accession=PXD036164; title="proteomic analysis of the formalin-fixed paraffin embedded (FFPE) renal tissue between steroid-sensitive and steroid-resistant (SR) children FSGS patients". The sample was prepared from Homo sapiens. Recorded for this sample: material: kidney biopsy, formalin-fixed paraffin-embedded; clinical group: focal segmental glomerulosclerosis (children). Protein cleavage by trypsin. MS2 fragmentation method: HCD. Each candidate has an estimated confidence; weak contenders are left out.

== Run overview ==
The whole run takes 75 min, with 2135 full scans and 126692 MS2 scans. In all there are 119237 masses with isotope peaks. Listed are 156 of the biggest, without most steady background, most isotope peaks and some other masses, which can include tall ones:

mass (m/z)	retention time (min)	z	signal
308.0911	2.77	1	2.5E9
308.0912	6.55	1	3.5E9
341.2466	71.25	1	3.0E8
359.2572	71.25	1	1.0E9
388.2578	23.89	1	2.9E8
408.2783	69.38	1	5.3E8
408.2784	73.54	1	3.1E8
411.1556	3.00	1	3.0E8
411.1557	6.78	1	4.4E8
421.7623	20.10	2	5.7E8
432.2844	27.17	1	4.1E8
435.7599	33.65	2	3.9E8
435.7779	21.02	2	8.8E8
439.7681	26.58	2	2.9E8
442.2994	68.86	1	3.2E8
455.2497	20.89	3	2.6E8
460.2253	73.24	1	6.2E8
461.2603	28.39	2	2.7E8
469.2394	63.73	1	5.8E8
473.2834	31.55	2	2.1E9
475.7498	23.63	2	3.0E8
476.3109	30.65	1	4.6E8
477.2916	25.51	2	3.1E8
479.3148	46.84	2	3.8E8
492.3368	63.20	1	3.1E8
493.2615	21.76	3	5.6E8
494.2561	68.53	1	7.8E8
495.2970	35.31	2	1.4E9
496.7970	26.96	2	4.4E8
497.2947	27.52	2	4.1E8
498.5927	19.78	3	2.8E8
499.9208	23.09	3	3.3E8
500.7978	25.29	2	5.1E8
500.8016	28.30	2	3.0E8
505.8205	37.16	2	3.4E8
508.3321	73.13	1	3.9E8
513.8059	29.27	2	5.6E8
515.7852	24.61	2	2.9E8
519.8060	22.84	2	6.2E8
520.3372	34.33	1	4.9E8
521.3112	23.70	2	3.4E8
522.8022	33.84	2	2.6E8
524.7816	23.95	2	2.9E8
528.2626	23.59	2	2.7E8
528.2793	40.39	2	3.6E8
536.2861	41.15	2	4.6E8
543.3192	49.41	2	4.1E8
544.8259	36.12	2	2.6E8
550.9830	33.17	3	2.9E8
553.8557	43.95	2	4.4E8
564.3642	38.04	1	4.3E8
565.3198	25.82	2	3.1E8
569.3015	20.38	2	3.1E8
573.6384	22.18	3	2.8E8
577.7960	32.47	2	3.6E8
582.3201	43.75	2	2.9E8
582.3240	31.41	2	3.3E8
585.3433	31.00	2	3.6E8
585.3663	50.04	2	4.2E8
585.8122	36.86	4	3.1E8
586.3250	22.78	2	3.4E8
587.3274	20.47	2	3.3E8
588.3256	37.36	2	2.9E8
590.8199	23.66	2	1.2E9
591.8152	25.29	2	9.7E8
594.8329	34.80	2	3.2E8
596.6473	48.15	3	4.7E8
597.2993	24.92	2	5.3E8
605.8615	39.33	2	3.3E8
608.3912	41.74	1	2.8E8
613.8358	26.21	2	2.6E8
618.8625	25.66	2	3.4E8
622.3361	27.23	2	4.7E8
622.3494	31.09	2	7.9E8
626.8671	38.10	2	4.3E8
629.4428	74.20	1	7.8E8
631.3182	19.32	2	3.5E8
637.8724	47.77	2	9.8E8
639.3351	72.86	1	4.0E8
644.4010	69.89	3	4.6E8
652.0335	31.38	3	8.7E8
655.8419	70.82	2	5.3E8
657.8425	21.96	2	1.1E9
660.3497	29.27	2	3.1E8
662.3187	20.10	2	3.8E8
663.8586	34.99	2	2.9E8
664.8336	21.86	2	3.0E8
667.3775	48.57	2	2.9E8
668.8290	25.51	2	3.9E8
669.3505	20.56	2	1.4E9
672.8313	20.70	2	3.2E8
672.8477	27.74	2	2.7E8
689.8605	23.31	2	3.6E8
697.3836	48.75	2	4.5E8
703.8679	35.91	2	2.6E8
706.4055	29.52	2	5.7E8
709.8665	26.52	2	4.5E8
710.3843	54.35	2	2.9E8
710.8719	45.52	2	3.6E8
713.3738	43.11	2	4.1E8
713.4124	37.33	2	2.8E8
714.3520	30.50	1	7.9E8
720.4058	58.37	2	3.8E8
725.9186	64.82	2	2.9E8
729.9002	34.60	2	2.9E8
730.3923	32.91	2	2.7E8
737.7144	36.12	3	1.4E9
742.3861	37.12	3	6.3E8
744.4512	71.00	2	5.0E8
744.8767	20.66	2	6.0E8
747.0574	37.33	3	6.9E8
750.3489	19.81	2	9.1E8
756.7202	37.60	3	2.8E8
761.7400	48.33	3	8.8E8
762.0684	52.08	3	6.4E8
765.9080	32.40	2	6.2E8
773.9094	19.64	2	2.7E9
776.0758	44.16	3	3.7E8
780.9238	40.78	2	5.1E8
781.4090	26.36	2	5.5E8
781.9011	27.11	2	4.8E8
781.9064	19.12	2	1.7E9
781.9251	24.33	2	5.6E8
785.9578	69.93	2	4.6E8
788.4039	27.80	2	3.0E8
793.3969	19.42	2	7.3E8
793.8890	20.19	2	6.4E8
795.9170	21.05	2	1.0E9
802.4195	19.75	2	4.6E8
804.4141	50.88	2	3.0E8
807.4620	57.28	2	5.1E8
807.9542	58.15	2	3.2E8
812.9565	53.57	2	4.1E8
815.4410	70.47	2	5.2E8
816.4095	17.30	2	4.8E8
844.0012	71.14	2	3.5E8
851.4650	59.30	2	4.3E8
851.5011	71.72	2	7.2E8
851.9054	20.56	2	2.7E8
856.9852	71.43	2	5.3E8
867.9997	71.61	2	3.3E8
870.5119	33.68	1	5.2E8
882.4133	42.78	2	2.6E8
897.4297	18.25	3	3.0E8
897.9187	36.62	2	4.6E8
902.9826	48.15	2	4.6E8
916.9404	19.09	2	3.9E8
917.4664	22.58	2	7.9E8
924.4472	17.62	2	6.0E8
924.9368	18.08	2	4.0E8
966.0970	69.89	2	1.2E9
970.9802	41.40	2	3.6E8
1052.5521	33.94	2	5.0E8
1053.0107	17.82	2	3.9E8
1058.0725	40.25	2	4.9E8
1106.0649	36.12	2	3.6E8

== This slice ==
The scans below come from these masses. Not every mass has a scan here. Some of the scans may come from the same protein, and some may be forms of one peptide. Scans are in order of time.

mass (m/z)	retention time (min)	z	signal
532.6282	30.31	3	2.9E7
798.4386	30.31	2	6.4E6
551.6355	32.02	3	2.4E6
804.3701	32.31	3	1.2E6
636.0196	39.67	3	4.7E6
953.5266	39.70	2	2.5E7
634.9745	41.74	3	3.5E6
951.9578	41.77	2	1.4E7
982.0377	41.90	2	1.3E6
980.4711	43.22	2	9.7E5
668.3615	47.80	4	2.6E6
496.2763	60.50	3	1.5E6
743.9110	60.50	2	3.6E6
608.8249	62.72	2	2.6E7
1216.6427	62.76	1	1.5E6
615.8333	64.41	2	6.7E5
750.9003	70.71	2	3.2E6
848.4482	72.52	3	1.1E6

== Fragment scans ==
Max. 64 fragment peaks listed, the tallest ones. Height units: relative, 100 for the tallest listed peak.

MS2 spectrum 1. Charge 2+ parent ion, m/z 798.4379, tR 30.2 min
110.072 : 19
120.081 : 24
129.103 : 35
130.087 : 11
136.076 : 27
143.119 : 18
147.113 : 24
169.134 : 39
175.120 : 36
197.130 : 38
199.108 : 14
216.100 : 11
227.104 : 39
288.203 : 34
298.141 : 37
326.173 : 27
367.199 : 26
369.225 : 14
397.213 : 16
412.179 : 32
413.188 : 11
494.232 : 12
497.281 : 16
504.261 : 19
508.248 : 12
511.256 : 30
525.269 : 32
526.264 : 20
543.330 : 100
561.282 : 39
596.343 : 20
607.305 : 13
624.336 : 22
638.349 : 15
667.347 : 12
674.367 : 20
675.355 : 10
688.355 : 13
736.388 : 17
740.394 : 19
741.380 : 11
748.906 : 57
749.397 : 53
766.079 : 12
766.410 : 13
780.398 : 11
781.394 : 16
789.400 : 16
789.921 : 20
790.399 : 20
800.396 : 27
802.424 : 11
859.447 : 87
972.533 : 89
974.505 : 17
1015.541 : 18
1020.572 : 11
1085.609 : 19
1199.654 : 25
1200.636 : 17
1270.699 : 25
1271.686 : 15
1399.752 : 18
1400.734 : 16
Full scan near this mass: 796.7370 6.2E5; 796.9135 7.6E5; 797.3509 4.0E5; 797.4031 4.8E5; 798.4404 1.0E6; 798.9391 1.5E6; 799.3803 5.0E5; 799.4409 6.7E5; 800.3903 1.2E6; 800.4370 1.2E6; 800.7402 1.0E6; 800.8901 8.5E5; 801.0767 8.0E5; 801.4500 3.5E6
Interpreted peaks:
  147.113 y1 +K
  367.199 y3 +GY
  504.261 y4 +H
  561.282 y5 +G
  674.367 y6 +I
  802.424 y7 +Q
  859.447 y8 +G
  972.533 y9 +L
  1085.609 y10 +I
  1199.654 y11 +N
  1270.699 y12 +A
  1399.752 y13 +E
  748.906 y14^2 +P
  197.130 b2 +VP
  326.173 b3 +E
  397.213 b4 +A
  511.256 b5 +N
  624.336 b6 +I
  129.103 y1-H2O
  130.087 y1-NH3
  740.394 y14-NH3^2
  494.232 b5-NH3
  607.305 b6-NH3
  169.134 a2
  596.343 a6
  789.921 prec-NH3^2
  199.108 internal PE-CO
  227.104 internal PE
  298.141 internal PEA
  525.269 internal PEANI
  110.072 imm(H)
  136.076 imm(Y)
Peptide call: VPEANILGQIGHGYK
Probability correct: 0.99
Source protein: Short/branched chain specific acyl-CoA dehydrogenase, mitochondrial (ACADSB, P45954)

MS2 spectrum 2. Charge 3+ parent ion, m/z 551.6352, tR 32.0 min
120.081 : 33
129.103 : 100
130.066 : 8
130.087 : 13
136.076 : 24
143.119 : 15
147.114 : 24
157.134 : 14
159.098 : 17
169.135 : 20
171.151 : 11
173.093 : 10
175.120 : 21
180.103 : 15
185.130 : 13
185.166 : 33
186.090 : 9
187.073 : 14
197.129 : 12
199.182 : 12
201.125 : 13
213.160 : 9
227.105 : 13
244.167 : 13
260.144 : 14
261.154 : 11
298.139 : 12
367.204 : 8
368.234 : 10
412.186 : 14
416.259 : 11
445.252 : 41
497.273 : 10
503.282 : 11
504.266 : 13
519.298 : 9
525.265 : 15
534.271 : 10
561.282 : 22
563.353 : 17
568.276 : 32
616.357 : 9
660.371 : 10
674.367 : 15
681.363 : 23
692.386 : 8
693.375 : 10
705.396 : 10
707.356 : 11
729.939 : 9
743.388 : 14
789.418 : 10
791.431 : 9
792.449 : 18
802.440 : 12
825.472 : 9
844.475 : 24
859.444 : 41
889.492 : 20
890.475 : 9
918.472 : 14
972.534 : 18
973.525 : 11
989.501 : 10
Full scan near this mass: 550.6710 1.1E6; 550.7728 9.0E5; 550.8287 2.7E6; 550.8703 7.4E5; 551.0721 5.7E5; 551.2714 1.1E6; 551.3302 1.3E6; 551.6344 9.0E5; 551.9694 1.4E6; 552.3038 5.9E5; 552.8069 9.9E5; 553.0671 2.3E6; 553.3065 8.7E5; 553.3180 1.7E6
Against scan 1, the neutral mass is about 57.02 Da heavier. Recurring here: that scan's y1, y3, y4, y5, y6, y8 and y9. Shifted by that mass: that scan's b5 to 568.276, b6 to 681.363.
Interpreted peaks:
  147.114 y1 +K
  367.204 y3 +GY
  504.266 y4 +H
  561.282 y5 +G
  674.367 y6 +I
  859.444 y8 +GQ
  972.534 y9 +L
  568.276 b5
  681.363 b6 +I
  130.087 y1-NH3
  129.103 a1
  412.186 internal PEAN
  136.076 imm(Y)
Peptide call: (cam)-VPEANILGQIGHGYK
Probability correct: 0.55
Next best: VPE(cam)ANILGQIGHGYK - 0.10
The peaks do not settle the modification site.
Source protein: Short/branched chain specific acyl-CoA dehydrogenase, mitochondrial (ACADSB, P45954), if the peptide is right

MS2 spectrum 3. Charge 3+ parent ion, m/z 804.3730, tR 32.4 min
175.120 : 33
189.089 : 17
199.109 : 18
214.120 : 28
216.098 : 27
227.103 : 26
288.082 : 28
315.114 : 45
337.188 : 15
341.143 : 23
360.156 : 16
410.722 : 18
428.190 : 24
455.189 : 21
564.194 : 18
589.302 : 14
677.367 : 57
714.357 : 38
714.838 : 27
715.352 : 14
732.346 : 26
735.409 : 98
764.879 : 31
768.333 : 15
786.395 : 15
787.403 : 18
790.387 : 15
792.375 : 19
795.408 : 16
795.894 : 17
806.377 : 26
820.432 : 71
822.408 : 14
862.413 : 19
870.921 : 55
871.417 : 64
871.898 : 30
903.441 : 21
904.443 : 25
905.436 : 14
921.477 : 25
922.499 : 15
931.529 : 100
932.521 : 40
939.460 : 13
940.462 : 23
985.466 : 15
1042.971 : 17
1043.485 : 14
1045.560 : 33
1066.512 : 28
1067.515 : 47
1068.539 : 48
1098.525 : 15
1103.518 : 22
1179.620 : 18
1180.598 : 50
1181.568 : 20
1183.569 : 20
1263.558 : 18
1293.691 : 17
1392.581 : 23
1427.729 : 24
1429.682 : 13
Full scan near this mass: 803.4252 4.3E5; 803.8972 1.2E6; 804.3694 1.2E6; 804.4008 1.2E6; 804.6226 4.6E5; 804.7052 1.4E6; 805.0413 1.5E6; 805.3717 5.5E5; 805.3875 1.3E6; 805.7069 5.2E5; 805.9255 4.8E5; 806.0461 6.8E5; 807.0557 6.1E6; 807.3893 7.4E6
Interpreted peaks:
  175.120 y1 +R
  820.432 y6
  410.722 y6^2
  921.477 y7 +T
  1068.539 y8 +F
  1183.569 y9 +D
  714.357 y11^2 +PF
  764.879 y12^2 +T
  870.921 y14^2 +PD
  732.346 y18^3
  904.443 y7-NH3
  862.413 y14-NH3^2
  189.089 a2
  360.156 internal PFD
  455.189 internal PENN
  871.417 y14^2 isotope
Peptide call: DTPENNPDTPFDFTPENYK(me)R
Probability correct: 0.25
Next best: DTPENNPDTPFDFTPE(me)NYKR - 0.10
The peaks do not settle the modification site.
Source protein: NADH dehydrogenase [ubiquinone] flavoprotein 2, mitochondrial (NDUFV2, P19404), if the peptide is right

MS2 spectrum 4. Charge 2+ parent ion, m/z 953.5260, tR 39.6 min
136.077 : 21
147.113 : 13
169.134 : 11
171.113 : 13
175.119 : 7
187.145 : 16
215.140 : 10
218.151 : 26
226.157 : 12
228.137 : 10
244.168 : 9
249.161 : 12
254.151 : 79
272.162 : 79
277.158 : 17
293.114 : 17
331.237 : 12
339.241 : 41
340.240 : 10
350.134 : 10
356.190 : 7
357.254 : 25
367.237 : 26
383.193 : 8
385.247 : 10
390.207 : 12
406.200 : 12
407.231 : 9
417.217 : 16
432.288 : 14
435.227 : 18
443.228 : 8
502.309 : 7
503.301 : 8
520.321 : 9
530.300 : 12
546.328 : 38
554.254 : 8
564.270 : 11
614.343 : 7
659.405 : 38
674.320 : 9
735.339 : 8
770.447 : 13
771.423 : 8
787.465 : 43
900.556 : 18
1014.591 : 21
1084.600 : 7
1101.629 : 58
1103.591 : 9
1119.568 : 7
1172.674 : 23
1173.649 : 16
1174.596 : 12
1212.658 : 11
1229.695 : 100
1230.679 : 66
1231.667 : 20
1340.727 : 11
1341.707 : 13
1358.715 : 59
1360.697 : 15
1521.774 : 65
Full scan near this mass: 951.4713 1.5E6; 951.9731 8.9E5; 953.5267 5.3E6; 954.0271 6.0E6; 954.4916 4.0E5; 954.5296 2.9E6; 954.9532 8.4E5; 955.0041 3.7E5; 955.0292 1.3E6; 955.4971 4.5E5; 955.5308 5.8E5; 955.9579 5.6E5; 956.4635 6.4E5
Interpreted peaks:
  147.113 y1 +K
  218.151 y2 +A
  331.237 y3 +I
  432.288 y4 +T
  546.328 y5 +N
  659.405 y6 +L
  787.465 y7 +Q
  900.556 y8 +I
  1014.591 y9 +N
  1101.629 y10 +S
  1172.674 y11 +A
  1229.695 y12 +G
  1358.715 y13 +E
  1521.774 y14 +Y
  171.113 b2 +IG
  272.162 b3 +T
  385.247 b4 +I
  1119.568 b11
  1360.697 b13 +QL
  770.447 y7-NH3
  1084.600 y10-NH3
  1212.658 y12-NH3
  1340.727 y13-H2O
  1341.707 y13-NH3
  254.151 b3-H2O
  367.237 b4-H2O
  530.300 b5-H2O
  244.168 a3
  357.254 a4
  187.145 internal TI-CO
  215.140 internal TI
  228.137 internal NI
  249.161 internal IY-CO
  277.158 internal IY
  293.114 internal YE
  350.134 internal YEG
  406.200 internal IYE
  435.227 internal GTIY
  443.228 internal SNIQ
  136.077 imm(Y)
Peptide call: IGTIYEGASNIQLNTIAK
Probability correct: 0.99
Source protein: Short/branched chain specific acyl-CoA dehydrogenase, mitochondrial (ACADSB, P45954)

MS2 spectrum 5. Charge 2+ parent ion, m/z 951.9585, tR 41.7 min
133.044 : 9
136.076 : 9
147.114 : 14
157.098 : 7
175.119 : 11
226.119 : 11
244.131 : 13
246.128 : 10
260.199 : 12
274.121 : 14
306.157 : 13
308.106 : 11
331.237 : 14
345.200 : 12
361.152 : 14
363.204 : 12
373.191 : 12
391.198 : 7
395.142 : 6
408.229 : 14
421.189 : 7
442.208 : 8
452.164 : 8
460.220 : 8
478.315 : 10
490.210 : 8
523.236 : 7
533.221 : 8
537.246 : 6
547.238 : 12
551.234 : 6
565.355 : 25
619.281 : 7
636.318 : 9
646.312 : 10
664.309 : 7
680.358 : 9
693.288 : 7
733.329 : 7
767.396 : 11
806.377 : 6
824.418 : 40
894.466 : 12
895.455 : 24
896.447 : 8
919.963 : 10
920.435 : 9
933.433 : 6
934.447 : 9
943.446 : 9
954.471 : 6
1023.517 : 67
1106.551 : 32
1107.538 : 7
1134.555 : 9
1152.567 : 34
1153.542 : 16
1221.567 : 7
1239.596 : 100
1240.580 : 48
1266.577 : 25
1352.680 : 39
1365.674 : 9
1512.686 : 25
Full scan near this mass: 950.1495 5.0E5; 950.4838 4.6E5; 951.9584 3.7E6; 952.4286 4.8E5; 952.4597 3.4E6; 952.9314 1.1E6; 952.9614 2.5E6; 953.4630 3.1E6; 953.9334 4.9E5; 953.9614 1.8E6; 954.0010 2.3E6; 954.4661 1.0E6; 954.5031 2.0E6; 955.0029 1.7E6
Interpreted peaks:
  147.114 y1 +K
  260.199 y2 +L
  331.237 y3 +A
  680.358 y6 +DSF
  767.396 y7 +S
  824.418 y8 +G
  895.455 y9 +A
  1023.517 y11 +AG
  1152.567 y12 +E
  1239.596 y13 +S
  1352.680 y14 +L
  1512.686 y15 +C(cam)
  157.098 b2 +VG
  244.131 b3 +S
  391.198 b4 +F
  551.234 b5 +C(cam)
  664.309 b6 +L
  1134.555 y12-H2O
  1221.567 y13-H2O
  226.119 b3-H2O
  373.191 b4-H2O
  533.221 b5-H2O
  646.312 b6-H2O
  733.329 b7-H2O
  933.433 b9-H2O
  363.204 a4
  523.236 a5
  636.318 a6
  943.446 prec-NH3^2
  246.128 internal C(cam)L-CO
  274.121 internal C(cam)L
  308.106 internal FC(cam)
  395.142 internal SFC(cam)
  452.164 internal GSFC(cam)
  133.044 imm(C(cam))
Peptide call: VGSFC(cam)LSEAGAGSDSFALK
Probability correct: 0.99
Source protein: Short/branched chain specific acyl-CoA dehydrogenase, mitochondrial (ACADSB, P45954)

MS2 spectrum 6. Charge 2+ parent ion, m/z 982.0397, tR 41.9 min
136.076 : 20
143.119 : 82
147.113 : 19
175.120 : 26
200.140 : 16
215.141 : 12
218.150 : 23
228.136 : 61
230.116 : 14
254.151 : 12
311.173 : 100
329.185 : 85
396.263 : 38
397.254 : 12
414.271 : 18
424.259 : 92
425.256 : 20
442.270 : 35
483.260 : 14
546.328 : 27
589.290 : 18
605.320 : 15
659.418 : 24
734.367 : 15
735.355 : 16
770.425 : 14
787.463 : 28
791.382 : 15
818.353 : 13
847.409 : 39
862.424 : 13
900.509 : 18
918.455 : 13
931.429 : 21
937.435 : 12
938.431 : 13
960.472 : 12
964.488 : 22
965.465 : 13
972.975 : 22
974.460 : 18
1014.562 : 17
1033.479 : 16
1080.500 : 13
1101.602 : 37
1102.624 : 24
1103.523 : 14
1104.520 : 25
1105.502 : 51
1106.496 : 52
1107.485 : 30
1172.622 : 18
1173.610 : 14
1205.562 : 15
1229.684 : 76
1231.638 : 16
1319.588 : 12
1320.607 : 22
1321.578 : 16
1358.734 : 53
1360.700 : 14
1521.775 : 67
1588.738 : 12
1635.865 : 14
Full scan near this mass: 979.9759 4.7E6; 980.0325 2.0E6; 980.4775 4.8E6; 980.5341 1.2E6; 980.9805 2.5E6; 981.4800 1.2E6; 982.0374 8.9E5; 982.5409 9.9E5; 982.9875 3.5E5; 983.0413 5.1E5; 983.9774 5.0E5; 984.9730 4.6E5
Compared with scan 4, the neutral mass is about 57.03 Da heavier. Recurring here: scan 4's y1, y2, y5, y6, y7, y12, y13 and y14. Moved by the same mass: scan 4's b2 to 228.136, b3 to 329.185, b4 to 442.270.
Interpreted peaks:
  147.113 y1 +K
  218.150 y2 +A
  546.328 y5 +NTI
  659.418 y6 +L
  787.463 y7 +Q
  1229.684 y12
  1358.734 y13 +E
  1521.775 y14 +Y
  228.136 b2 +(cam)-IG
  329.185 b3 +T
  442.270 b4 +I
  605.320 b5 +Y
  734.367 b6 +E
  791.382 b7 +G
  862.424 b8 +A
  414.271 y4-H2O
  770.425 y7-NH3
  311.173 b3-H2O
  424.259 b4-H2O
  143.119 a1
  200.140 a2
  215.141 internal TI
  136.076 imm(Y)
Peptide call: (cam)-IGTIYEGASNIQLNTIAK
Probability correct: 0.75
Source protein: Short/branched chain specific acyl-CoA dehydrogenase, mitochondrial (ACADSB, P45954), if the peptide is right

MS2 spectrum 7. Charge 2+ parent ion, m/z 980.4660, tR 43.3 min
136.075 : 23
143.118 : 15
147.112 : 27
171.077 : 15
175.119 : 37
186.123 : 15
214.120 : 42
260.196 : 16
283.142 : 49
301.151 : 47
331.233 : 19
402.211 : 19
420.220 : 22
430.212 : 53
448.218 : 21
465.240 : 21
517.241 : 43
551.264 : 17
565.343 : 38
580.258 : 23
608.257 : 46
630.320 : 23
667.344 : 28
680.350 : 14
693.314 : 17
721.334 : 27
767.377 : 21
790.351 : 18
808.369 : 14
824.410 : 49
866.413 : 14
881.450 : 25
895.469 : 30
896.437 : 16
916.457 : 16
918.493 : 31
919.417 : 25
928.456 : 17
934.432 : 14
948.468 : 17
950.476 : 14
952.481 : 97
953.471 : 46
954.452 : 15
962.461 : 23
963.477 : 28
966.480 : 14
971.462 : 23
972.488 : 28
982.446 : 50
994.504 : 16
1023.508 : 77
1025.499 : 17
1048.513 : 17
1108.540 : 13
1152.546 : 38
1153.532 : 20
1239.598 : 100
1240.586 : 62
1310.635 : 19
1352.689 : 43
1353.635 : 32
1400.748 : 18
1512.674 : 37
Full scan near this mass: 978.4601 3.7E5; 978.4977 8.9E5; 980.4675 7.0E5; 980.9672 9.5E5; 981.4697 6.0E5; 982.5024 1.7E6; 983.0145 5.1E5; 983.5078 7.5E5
Compared with scan 5, the neutral mass is about 57.02 Da heavier. Recurring here: that scan's y6, y8, y9, y11, y12, y13, y14 and y15. Moved by the same mass: that scan's b2 to 214.120, b3 to 301.151, b4 to 448.218, b5 to 608.257, b6 to 721.334.
Interpreted peaks:
  147.112 y1 +K
  260.196 y2 +L
  331.233 y3 +A
  565.343 y5 +SF
  680.350 y6 +D
  824.410 y8 +GS
  895.469 y9 +A
  952.481 y10 +G
  1023.508 y11 +A
  1152.546 y12 +E
  1239.598 y13 +S
  1352.689 y14 +L
  1512.674 y15 +C(cam)
  214.120 b2 +(cam)-VG
  301.151 b3 +S
  448.218 b4 +F
  608.257 b5 +C(cam)
  721.334 b6 +L
  808.369 b7 +S
  283.142 b3-H2O
  430.212 b4-H2O
  790.351 b7-H2O
  186.123 a2
  580.258 a5
  971.462 prec-H2O^2
Peptide call: (cam)-VGSFC(cam)LSEAGAGSDSFALK
Probability correct: 0.75
Source protein: Short/branched chain specific acyl-CoA dehydrogenase, mitochondrial (ACADSB, P45954), if the peptide is right

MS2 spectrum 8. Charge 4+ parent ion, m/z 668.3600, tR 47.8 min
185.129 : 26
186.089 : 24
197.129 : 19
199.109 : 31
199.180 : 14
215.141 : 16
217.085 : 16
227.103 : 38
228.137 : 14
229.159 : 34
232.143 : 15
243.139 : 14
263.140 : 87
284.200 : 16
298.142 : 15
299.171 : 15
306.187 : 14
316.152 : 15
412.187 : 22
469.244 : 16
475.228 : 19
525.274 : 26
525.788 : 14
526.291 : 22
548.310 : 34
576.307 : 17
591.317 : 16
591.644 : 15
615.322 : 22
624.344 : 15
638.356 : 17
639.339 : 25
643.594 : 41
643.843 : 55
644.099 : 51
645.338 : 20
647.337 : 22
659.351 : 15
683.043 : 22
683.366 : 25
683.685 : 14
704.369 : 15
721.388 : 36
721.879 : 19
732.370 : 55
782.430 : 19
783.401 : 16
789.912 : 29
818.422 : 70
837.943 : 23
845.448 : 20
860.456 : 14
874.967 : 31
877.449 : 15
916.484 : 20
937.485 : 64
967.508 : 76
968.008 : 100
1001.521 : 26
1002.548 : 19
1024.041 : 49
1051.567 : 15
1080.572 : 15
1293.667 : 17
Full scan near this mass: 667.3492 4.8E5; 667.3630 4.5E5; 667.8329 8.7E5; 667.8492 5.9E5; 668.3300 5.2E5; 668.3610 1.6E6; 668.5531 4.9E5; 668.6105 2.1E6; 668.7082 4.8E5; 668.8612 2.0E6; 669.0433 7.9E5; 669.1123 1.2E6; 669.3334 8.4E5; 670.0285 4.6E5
Interpreted peaks:
  232.143 y2 +GR
  475.228 y4 +NE
  732.370 y7 +GSL
  845.448 y8 +I
  916.484 y9 +A
  721.388 y13^2
  789.912 y14^2 +H
  818.422 y15^2 +G
  874.967 y16^2 +I
  967.508 y18^2 +GQ
  645.338 y18^3
  1024.041 y19^2 +L
  683.043 y19^3
  1080.572 y20^2 +I
  782.430 y22^3 +AN
  643.594 y24^4 +PE
  197.129 b2 +VP
  624.344 b6
  643.843 b13^2
  284.200 internal ILG
  298.142 internal PEA
  299.171 internal ANI
  412.187 internal PEAN
  525.274 internal PEANI
  638.356 internal PEANIL
  968.008 y18^2 isotope
Peptide call: VPEANILGQIGHGYK(me)YAIGSLNEGR
Probability correct: 0.85
Source protein: Short/branched chain specific acyl-CoA dehydrogenase, mitochondrial (ACADSB, P45954)

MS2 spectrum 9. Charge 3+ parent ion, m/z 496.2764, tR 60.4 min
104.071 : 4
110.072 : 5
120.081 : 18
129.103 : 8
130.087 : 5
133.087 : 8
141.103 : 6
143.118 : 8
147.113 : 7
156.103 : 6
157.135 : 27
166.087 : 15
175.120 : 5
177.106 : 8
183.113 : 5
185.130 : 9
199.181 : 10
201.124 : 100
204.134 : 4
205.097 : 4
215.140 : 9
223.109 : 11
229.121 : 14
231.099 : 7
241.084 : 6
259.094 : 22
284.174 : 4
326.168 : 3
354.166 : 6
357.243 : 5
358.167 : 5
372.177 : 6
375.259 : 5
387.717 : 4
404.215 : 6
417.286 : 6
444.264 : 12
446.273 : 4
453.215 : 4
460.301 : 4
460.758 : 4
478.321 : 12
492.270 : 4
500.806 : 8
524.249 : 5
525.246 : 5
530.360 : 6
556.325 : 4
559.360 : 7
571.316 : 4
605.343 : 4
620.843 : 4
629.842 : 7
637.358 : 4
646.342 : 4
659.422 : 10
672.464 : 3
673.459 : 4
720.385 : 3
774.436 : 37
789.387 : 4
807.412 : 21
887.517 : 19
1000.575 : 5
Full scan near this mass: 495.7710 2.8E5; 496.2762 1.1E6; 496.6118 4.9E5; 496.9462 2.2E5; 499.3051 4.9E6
Interpreted peaks:
  147.113 y1 +K
  204.134 y2 +G
  417.286 y4 +K(me)A
  530.360 y5 +L
  659.422 y6 +E
  774.436 y7 +D
  387.717 y7^2
  887.517 y8 +I
  444.264 y8^2
  500.806 y9^2 +I
  629.842 y11^2 +EE
  229.121 b2 +DI
  358.167 b3 +E
  129.103 y1-H2O
  130.087 y1-NH3
  556.325 y10-H2O^2
  620.843 y11-H2O^2
  201.124 a2
  231.099 internal EE-CO
  241.084 internal EE-H2O
  259.094 internal EE
  354.166 internal IEE-H2O
  372.177 internal IEE
Peptide call: DIEEIIDELK(me)AGK
Probability correct: 0.85
Source protein: NADH dehydrogenase [ubiquinone] flavoprotein 2, mitochondrial (NDUFV2, P19404)

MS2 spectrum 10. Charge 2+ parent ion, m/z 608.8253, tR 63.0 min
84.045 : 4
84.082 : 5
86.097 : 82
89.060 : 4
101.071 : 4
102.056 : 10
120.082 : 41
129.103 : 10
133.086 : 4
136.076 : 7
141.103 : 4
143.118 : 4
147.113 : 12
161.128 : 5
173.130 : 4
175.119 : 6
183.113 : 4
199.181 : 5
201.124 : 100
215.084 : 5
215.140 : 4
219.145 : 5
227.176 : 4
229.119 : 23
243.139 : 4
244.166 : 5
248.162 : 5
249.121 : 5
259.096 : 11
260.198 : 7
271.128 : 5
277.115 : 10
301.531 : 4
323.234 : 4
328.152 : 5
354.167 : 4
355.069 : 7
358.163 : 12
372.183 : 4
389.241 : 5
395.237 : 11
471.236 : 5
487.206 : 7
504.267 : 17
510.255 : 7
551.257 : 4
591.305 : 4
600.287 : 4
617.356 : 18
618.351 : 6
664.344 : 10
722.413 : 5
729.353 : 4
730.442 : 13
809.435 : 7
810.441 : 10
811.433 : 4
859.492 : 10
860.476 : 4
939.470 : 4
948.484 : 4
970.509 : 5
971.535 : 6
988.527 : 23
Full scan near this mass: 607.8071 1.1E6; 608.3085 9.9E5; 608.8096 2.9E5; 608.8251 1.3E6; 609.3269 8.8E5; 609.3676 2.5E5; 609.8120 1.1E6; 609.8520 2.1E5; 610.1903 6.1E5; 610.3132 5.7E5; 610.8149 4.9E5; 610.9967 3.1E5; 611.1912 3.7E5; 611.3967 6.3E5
Against scan 9, the neutral mass is about 270.17 Da lighter. The peaks in common include that scan's b2, b3 and y1. Shifted by that mass: scan 9's y6 to 389.241 (y3 here), y7 to 504.267 (y4 here), y8 to 617.356 (y5 here).
Interpreted peaks:
  147.113 y1 +K
  260.198 y2 +L
  389.241 y3 +E
  504.267 y4 +D
  617.356 y5 +I
  730.442 y6 +I
  859.492 y7 +E
  988.527 y8 +E
  229.119 b2 +DI
  358.163 b3 +E
  487.206 b4 +E
  600.287 b5 +I
  129.103 y1-H2O
  970.509 y8-H2O
  201.124 a2
  199.181 internal II-CO
  227.176 internal II
  259.096 internal EE
  84.045 imm(E-H2O)
  84.082 imm(K-NH3)
  86.097 imm(L/I)
  102.056 imm(E)
Peptide call: DIEEIIDELK
Probability correct: 0.99
Source protein: NADH dehydrogenase [ubiquinone] flavoprotein 2, mitochondrial (NDUFV2, P19404)

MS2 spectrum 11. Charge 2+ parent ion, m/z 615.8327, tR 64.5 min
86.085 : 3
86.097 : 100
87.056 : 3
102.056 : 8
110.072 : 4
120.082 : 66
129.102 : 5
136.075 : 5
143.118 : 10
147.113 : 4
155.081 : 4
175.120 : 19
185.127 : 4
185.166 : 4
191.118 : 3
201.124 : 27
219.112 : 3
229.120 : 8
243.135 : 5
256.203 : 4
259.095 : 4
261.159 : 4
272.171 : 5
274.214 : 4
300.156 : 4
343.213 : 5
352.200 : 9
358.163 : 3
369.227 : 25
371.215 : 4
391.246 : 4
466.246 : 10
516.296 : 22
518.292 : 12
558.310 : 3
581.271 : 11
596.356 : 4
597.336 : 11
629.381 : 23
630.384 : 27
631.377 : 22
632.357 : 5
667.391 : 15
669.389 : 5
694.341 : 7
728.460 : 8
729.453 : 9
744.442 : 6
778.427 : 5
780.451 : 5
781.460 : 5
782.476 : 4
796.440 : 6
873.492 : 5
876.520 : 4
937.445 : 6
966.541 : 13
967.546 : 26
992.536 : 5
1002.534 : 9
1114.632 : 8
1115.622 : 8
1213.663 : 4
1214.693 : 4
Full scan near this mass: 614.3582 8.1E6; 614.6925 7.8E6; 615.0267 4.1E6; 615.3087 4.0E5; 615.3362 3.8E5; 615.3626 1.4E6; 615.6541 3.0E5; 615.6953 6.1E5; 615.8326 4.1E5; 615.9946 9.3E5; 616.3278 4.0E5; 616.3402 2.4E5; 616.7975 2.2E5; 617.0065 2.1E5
Interpreted peaks:
  274.214 y2 +LK(me)
  518.292 y4 +DE
  631.377 y5 +I
  744.442 y6 +I
  873.492 y7 +E
  1002.534 y8 +E
  1115.622 y9 +I
  558.310 y9^2
  229.120 b2 +DI
  358.163 b3 +E
  143.118 y1-H2O
  256.203 y2-H2O
  201.124 a2
  86.097 imm(L/I)
  102.056 imm(E)
Peptide call: DIEEIIDELK(me)
Probability correct: 0.30
Next best: DIEEIIDE(me)LK - 0.20; DIEEIID(me)ELK - 0.15
The peaks do not settle the modification site.
Source protein: NADH dehydrogenase [ubiquinone] flavoprotein 2, mitochondrial (NDUFV2, P19404), if the peptide is right

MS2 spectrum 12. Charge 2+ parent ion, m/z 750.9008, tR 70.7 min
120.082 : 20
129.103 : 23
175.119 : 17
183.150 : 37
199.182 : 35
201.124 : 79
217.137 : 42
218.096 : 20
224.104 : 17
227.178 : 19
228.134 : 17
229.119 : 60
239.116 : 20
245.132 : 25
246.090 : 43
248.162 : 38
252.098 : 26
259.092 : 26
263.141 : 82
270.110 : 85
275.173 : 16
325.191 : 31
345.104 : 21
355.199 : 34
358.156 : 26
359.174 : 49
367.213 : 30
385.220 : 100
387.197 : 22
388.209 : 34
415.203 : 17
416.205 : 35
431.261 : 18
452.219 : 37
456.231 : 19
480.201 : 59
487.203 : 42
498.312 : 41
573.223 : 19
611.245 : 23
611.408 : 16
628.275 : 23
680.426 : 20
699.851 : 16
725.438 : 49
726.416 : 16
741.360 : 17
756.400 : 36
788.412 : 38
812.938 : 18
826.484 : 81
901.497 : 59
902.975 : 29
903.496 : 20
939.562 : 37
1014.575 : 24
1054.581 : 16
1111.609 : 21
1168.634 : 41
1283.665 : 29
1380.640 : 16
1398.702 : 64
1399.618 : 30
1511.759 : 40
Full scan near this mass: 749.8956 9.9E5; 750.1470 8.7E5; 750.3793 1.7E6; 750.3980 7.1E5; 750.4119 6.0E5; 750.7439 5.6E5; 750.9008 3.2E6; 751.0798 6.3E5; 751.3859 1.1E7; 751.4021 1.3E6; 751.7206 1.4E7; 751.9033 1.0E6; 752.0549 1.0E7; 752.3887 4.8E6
Against scan 9, this peptide measures about 13.98 Da heavier. Shared peaks include that scan's b2. Shifted by that mass: that scan's y4 to 431.261, y7 to 788.412, y8 to 901.497.
Interpreted peaks:
  275.173 y3 +AGK
  431.261 y4 +K(fo)
  788.412 y7 +DEL
  901.497 y8 +I
  1014.575 y9 +I
  229.119 b2 +DI
  358.156 b3 +E
  487.203 b4 +E
  129.103 y1-H2O
  201.124 a2
Peptide call: DIEEIIDELK(fo)AGK
Probability correct: 0.90
Source protein: NADH dehydrogenase [ubiquinone] flavoprotein 2, mitochondrial (NDUFV2, P19404)

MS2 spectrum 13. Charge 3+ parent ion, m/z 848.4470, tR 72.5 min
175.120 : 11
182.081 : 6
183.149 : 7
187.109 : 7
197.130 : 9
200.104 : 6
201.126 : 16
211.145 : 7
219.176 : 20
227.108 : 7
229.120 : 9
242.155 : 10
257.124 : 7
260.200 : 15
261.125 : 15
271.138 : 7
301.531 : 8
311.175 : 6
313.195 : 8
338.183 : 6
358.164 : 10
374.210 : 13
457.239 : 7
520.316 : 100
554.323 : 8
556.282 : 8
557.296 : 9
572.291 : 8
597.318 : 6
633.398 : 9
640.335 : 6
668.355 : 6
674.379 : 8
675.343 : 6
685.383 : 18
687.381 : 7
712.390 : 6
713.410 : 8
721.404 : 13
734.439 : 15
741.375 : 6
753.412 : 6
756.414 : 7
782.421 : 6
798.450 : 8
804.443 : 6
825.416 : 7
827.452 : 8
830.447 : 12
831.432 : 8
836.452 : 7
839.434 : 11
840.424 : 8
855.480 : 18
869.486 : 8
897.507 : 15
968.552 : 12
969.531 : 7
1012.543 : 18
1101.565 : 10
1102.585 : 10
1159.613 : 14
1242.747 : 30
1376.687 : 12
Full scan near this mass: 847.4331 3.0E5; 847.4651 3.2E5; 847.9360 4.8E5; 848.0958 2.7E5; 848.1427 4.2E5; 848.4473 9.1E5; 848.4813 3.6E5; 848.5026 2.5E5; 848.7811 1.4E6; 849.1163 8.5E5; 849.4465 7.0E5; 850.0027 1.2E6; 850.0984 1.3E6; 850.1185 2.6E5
Interpreted peaks:
  260.200 y2 +IK
  520.316 y4 +PY
  633.398 y5 +I
  734.439 y6 +T
  897.507 y7 +Y
  1012.543 y8 +D
  1159.613 y9 +F
  554.323 b6
  685.383 b7 +M
  798.450 b8 +L
  855.480 b9 +G
  968.552 b10 +L
  668.355 b7-NH3
  257.124 internal AQG
  374.210 internal IPY
Peptide call: IGIAAQMLGLAQGC(cam)FDYTIPYIK
Probability correct: 0.99
Source protein: Short/branched chain specific acyl-CoA dehydrogenase, mitochondrial (ACADSB, P45954)

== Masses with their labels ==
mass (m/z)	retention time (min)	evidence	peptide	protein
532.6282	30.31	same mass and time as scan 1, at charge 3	VPEANILGQIGHGYK	ACADSB
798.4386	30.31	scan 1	VPEANILGQIGHGYK	ACADSB
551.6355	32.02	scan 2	(cam)-VPEANILGQIGHGYK (uncertain)	ACADSB, if the peptide is right
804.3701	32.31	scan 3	DTPENNPDTPFDFTPENYK(me)R (only a guess)	NDUFV2, if the peptide is right
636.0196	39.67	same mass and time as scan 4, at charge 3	IGTIYEGASNIQLNTIAK	ACADSB
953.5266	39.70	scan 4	IGTIYEGASNIQLNTIAK	ACADSB
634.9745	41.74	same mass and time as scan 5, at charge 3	VGSFC(cam)LSEAGAGSDSFALK	ACADSB
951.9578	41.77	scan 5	VGSFC(cam)LSEAGAGSDSFALK	ACADSB
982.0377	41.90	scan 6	(cam)-IGTIYEGASNIQLNTIAK (uncertain)	ACADSB, if the peptide is right
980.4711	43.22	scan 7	(cam)-VGSFC(cam)LSEAGAGSDSFALK (uncertain)	ACADSB, if the peptide is right
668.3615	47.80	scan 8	VPEANILGQIGHGYK(me)YAIGSLNEGR	ACADSB
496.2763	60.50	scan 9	DIEEIIDELK(me)AGK	NDUFV2
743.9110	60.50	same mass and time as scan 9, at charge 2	DIEEIIDELK(me)AGK	NDUFV2
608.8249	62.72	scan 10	DIEEIIDELK	NDUFV2
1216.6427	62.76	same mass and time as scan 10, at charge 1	DIEEIIDELK	NDUFV2
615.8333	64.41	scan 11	DIEEIIDELK(me) (only a guess)	NDUFV2, if the peptide is right
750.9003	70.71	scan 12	DIEEIIDELK(fo)AGK	NDUFV2
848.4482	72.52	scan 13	IGIAAQMLGLAQGC(cam)FDYTIPYIK	ACADSB

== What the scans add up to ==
- Scans 1, 4, 5, 8 and 13: 5 peptides of Short/branched chain specific acyl-CoA dehydrogenase, mitochondrial (ACADSB, P45954). These scans cover residues 171-189, 270-317 and 409-426 of its 432 residues. Scans 2, 6 and 7 may belong here too.
- Scans 9, 10 and 12: 2 peptides of NADH dehydrogenase [ubiquinone] flavoprotein 2, mitochondrial (NDUFV2, P19404). These scans cover residues 200-212 of its 249 residues. Scans 3 and 11 may belong here too.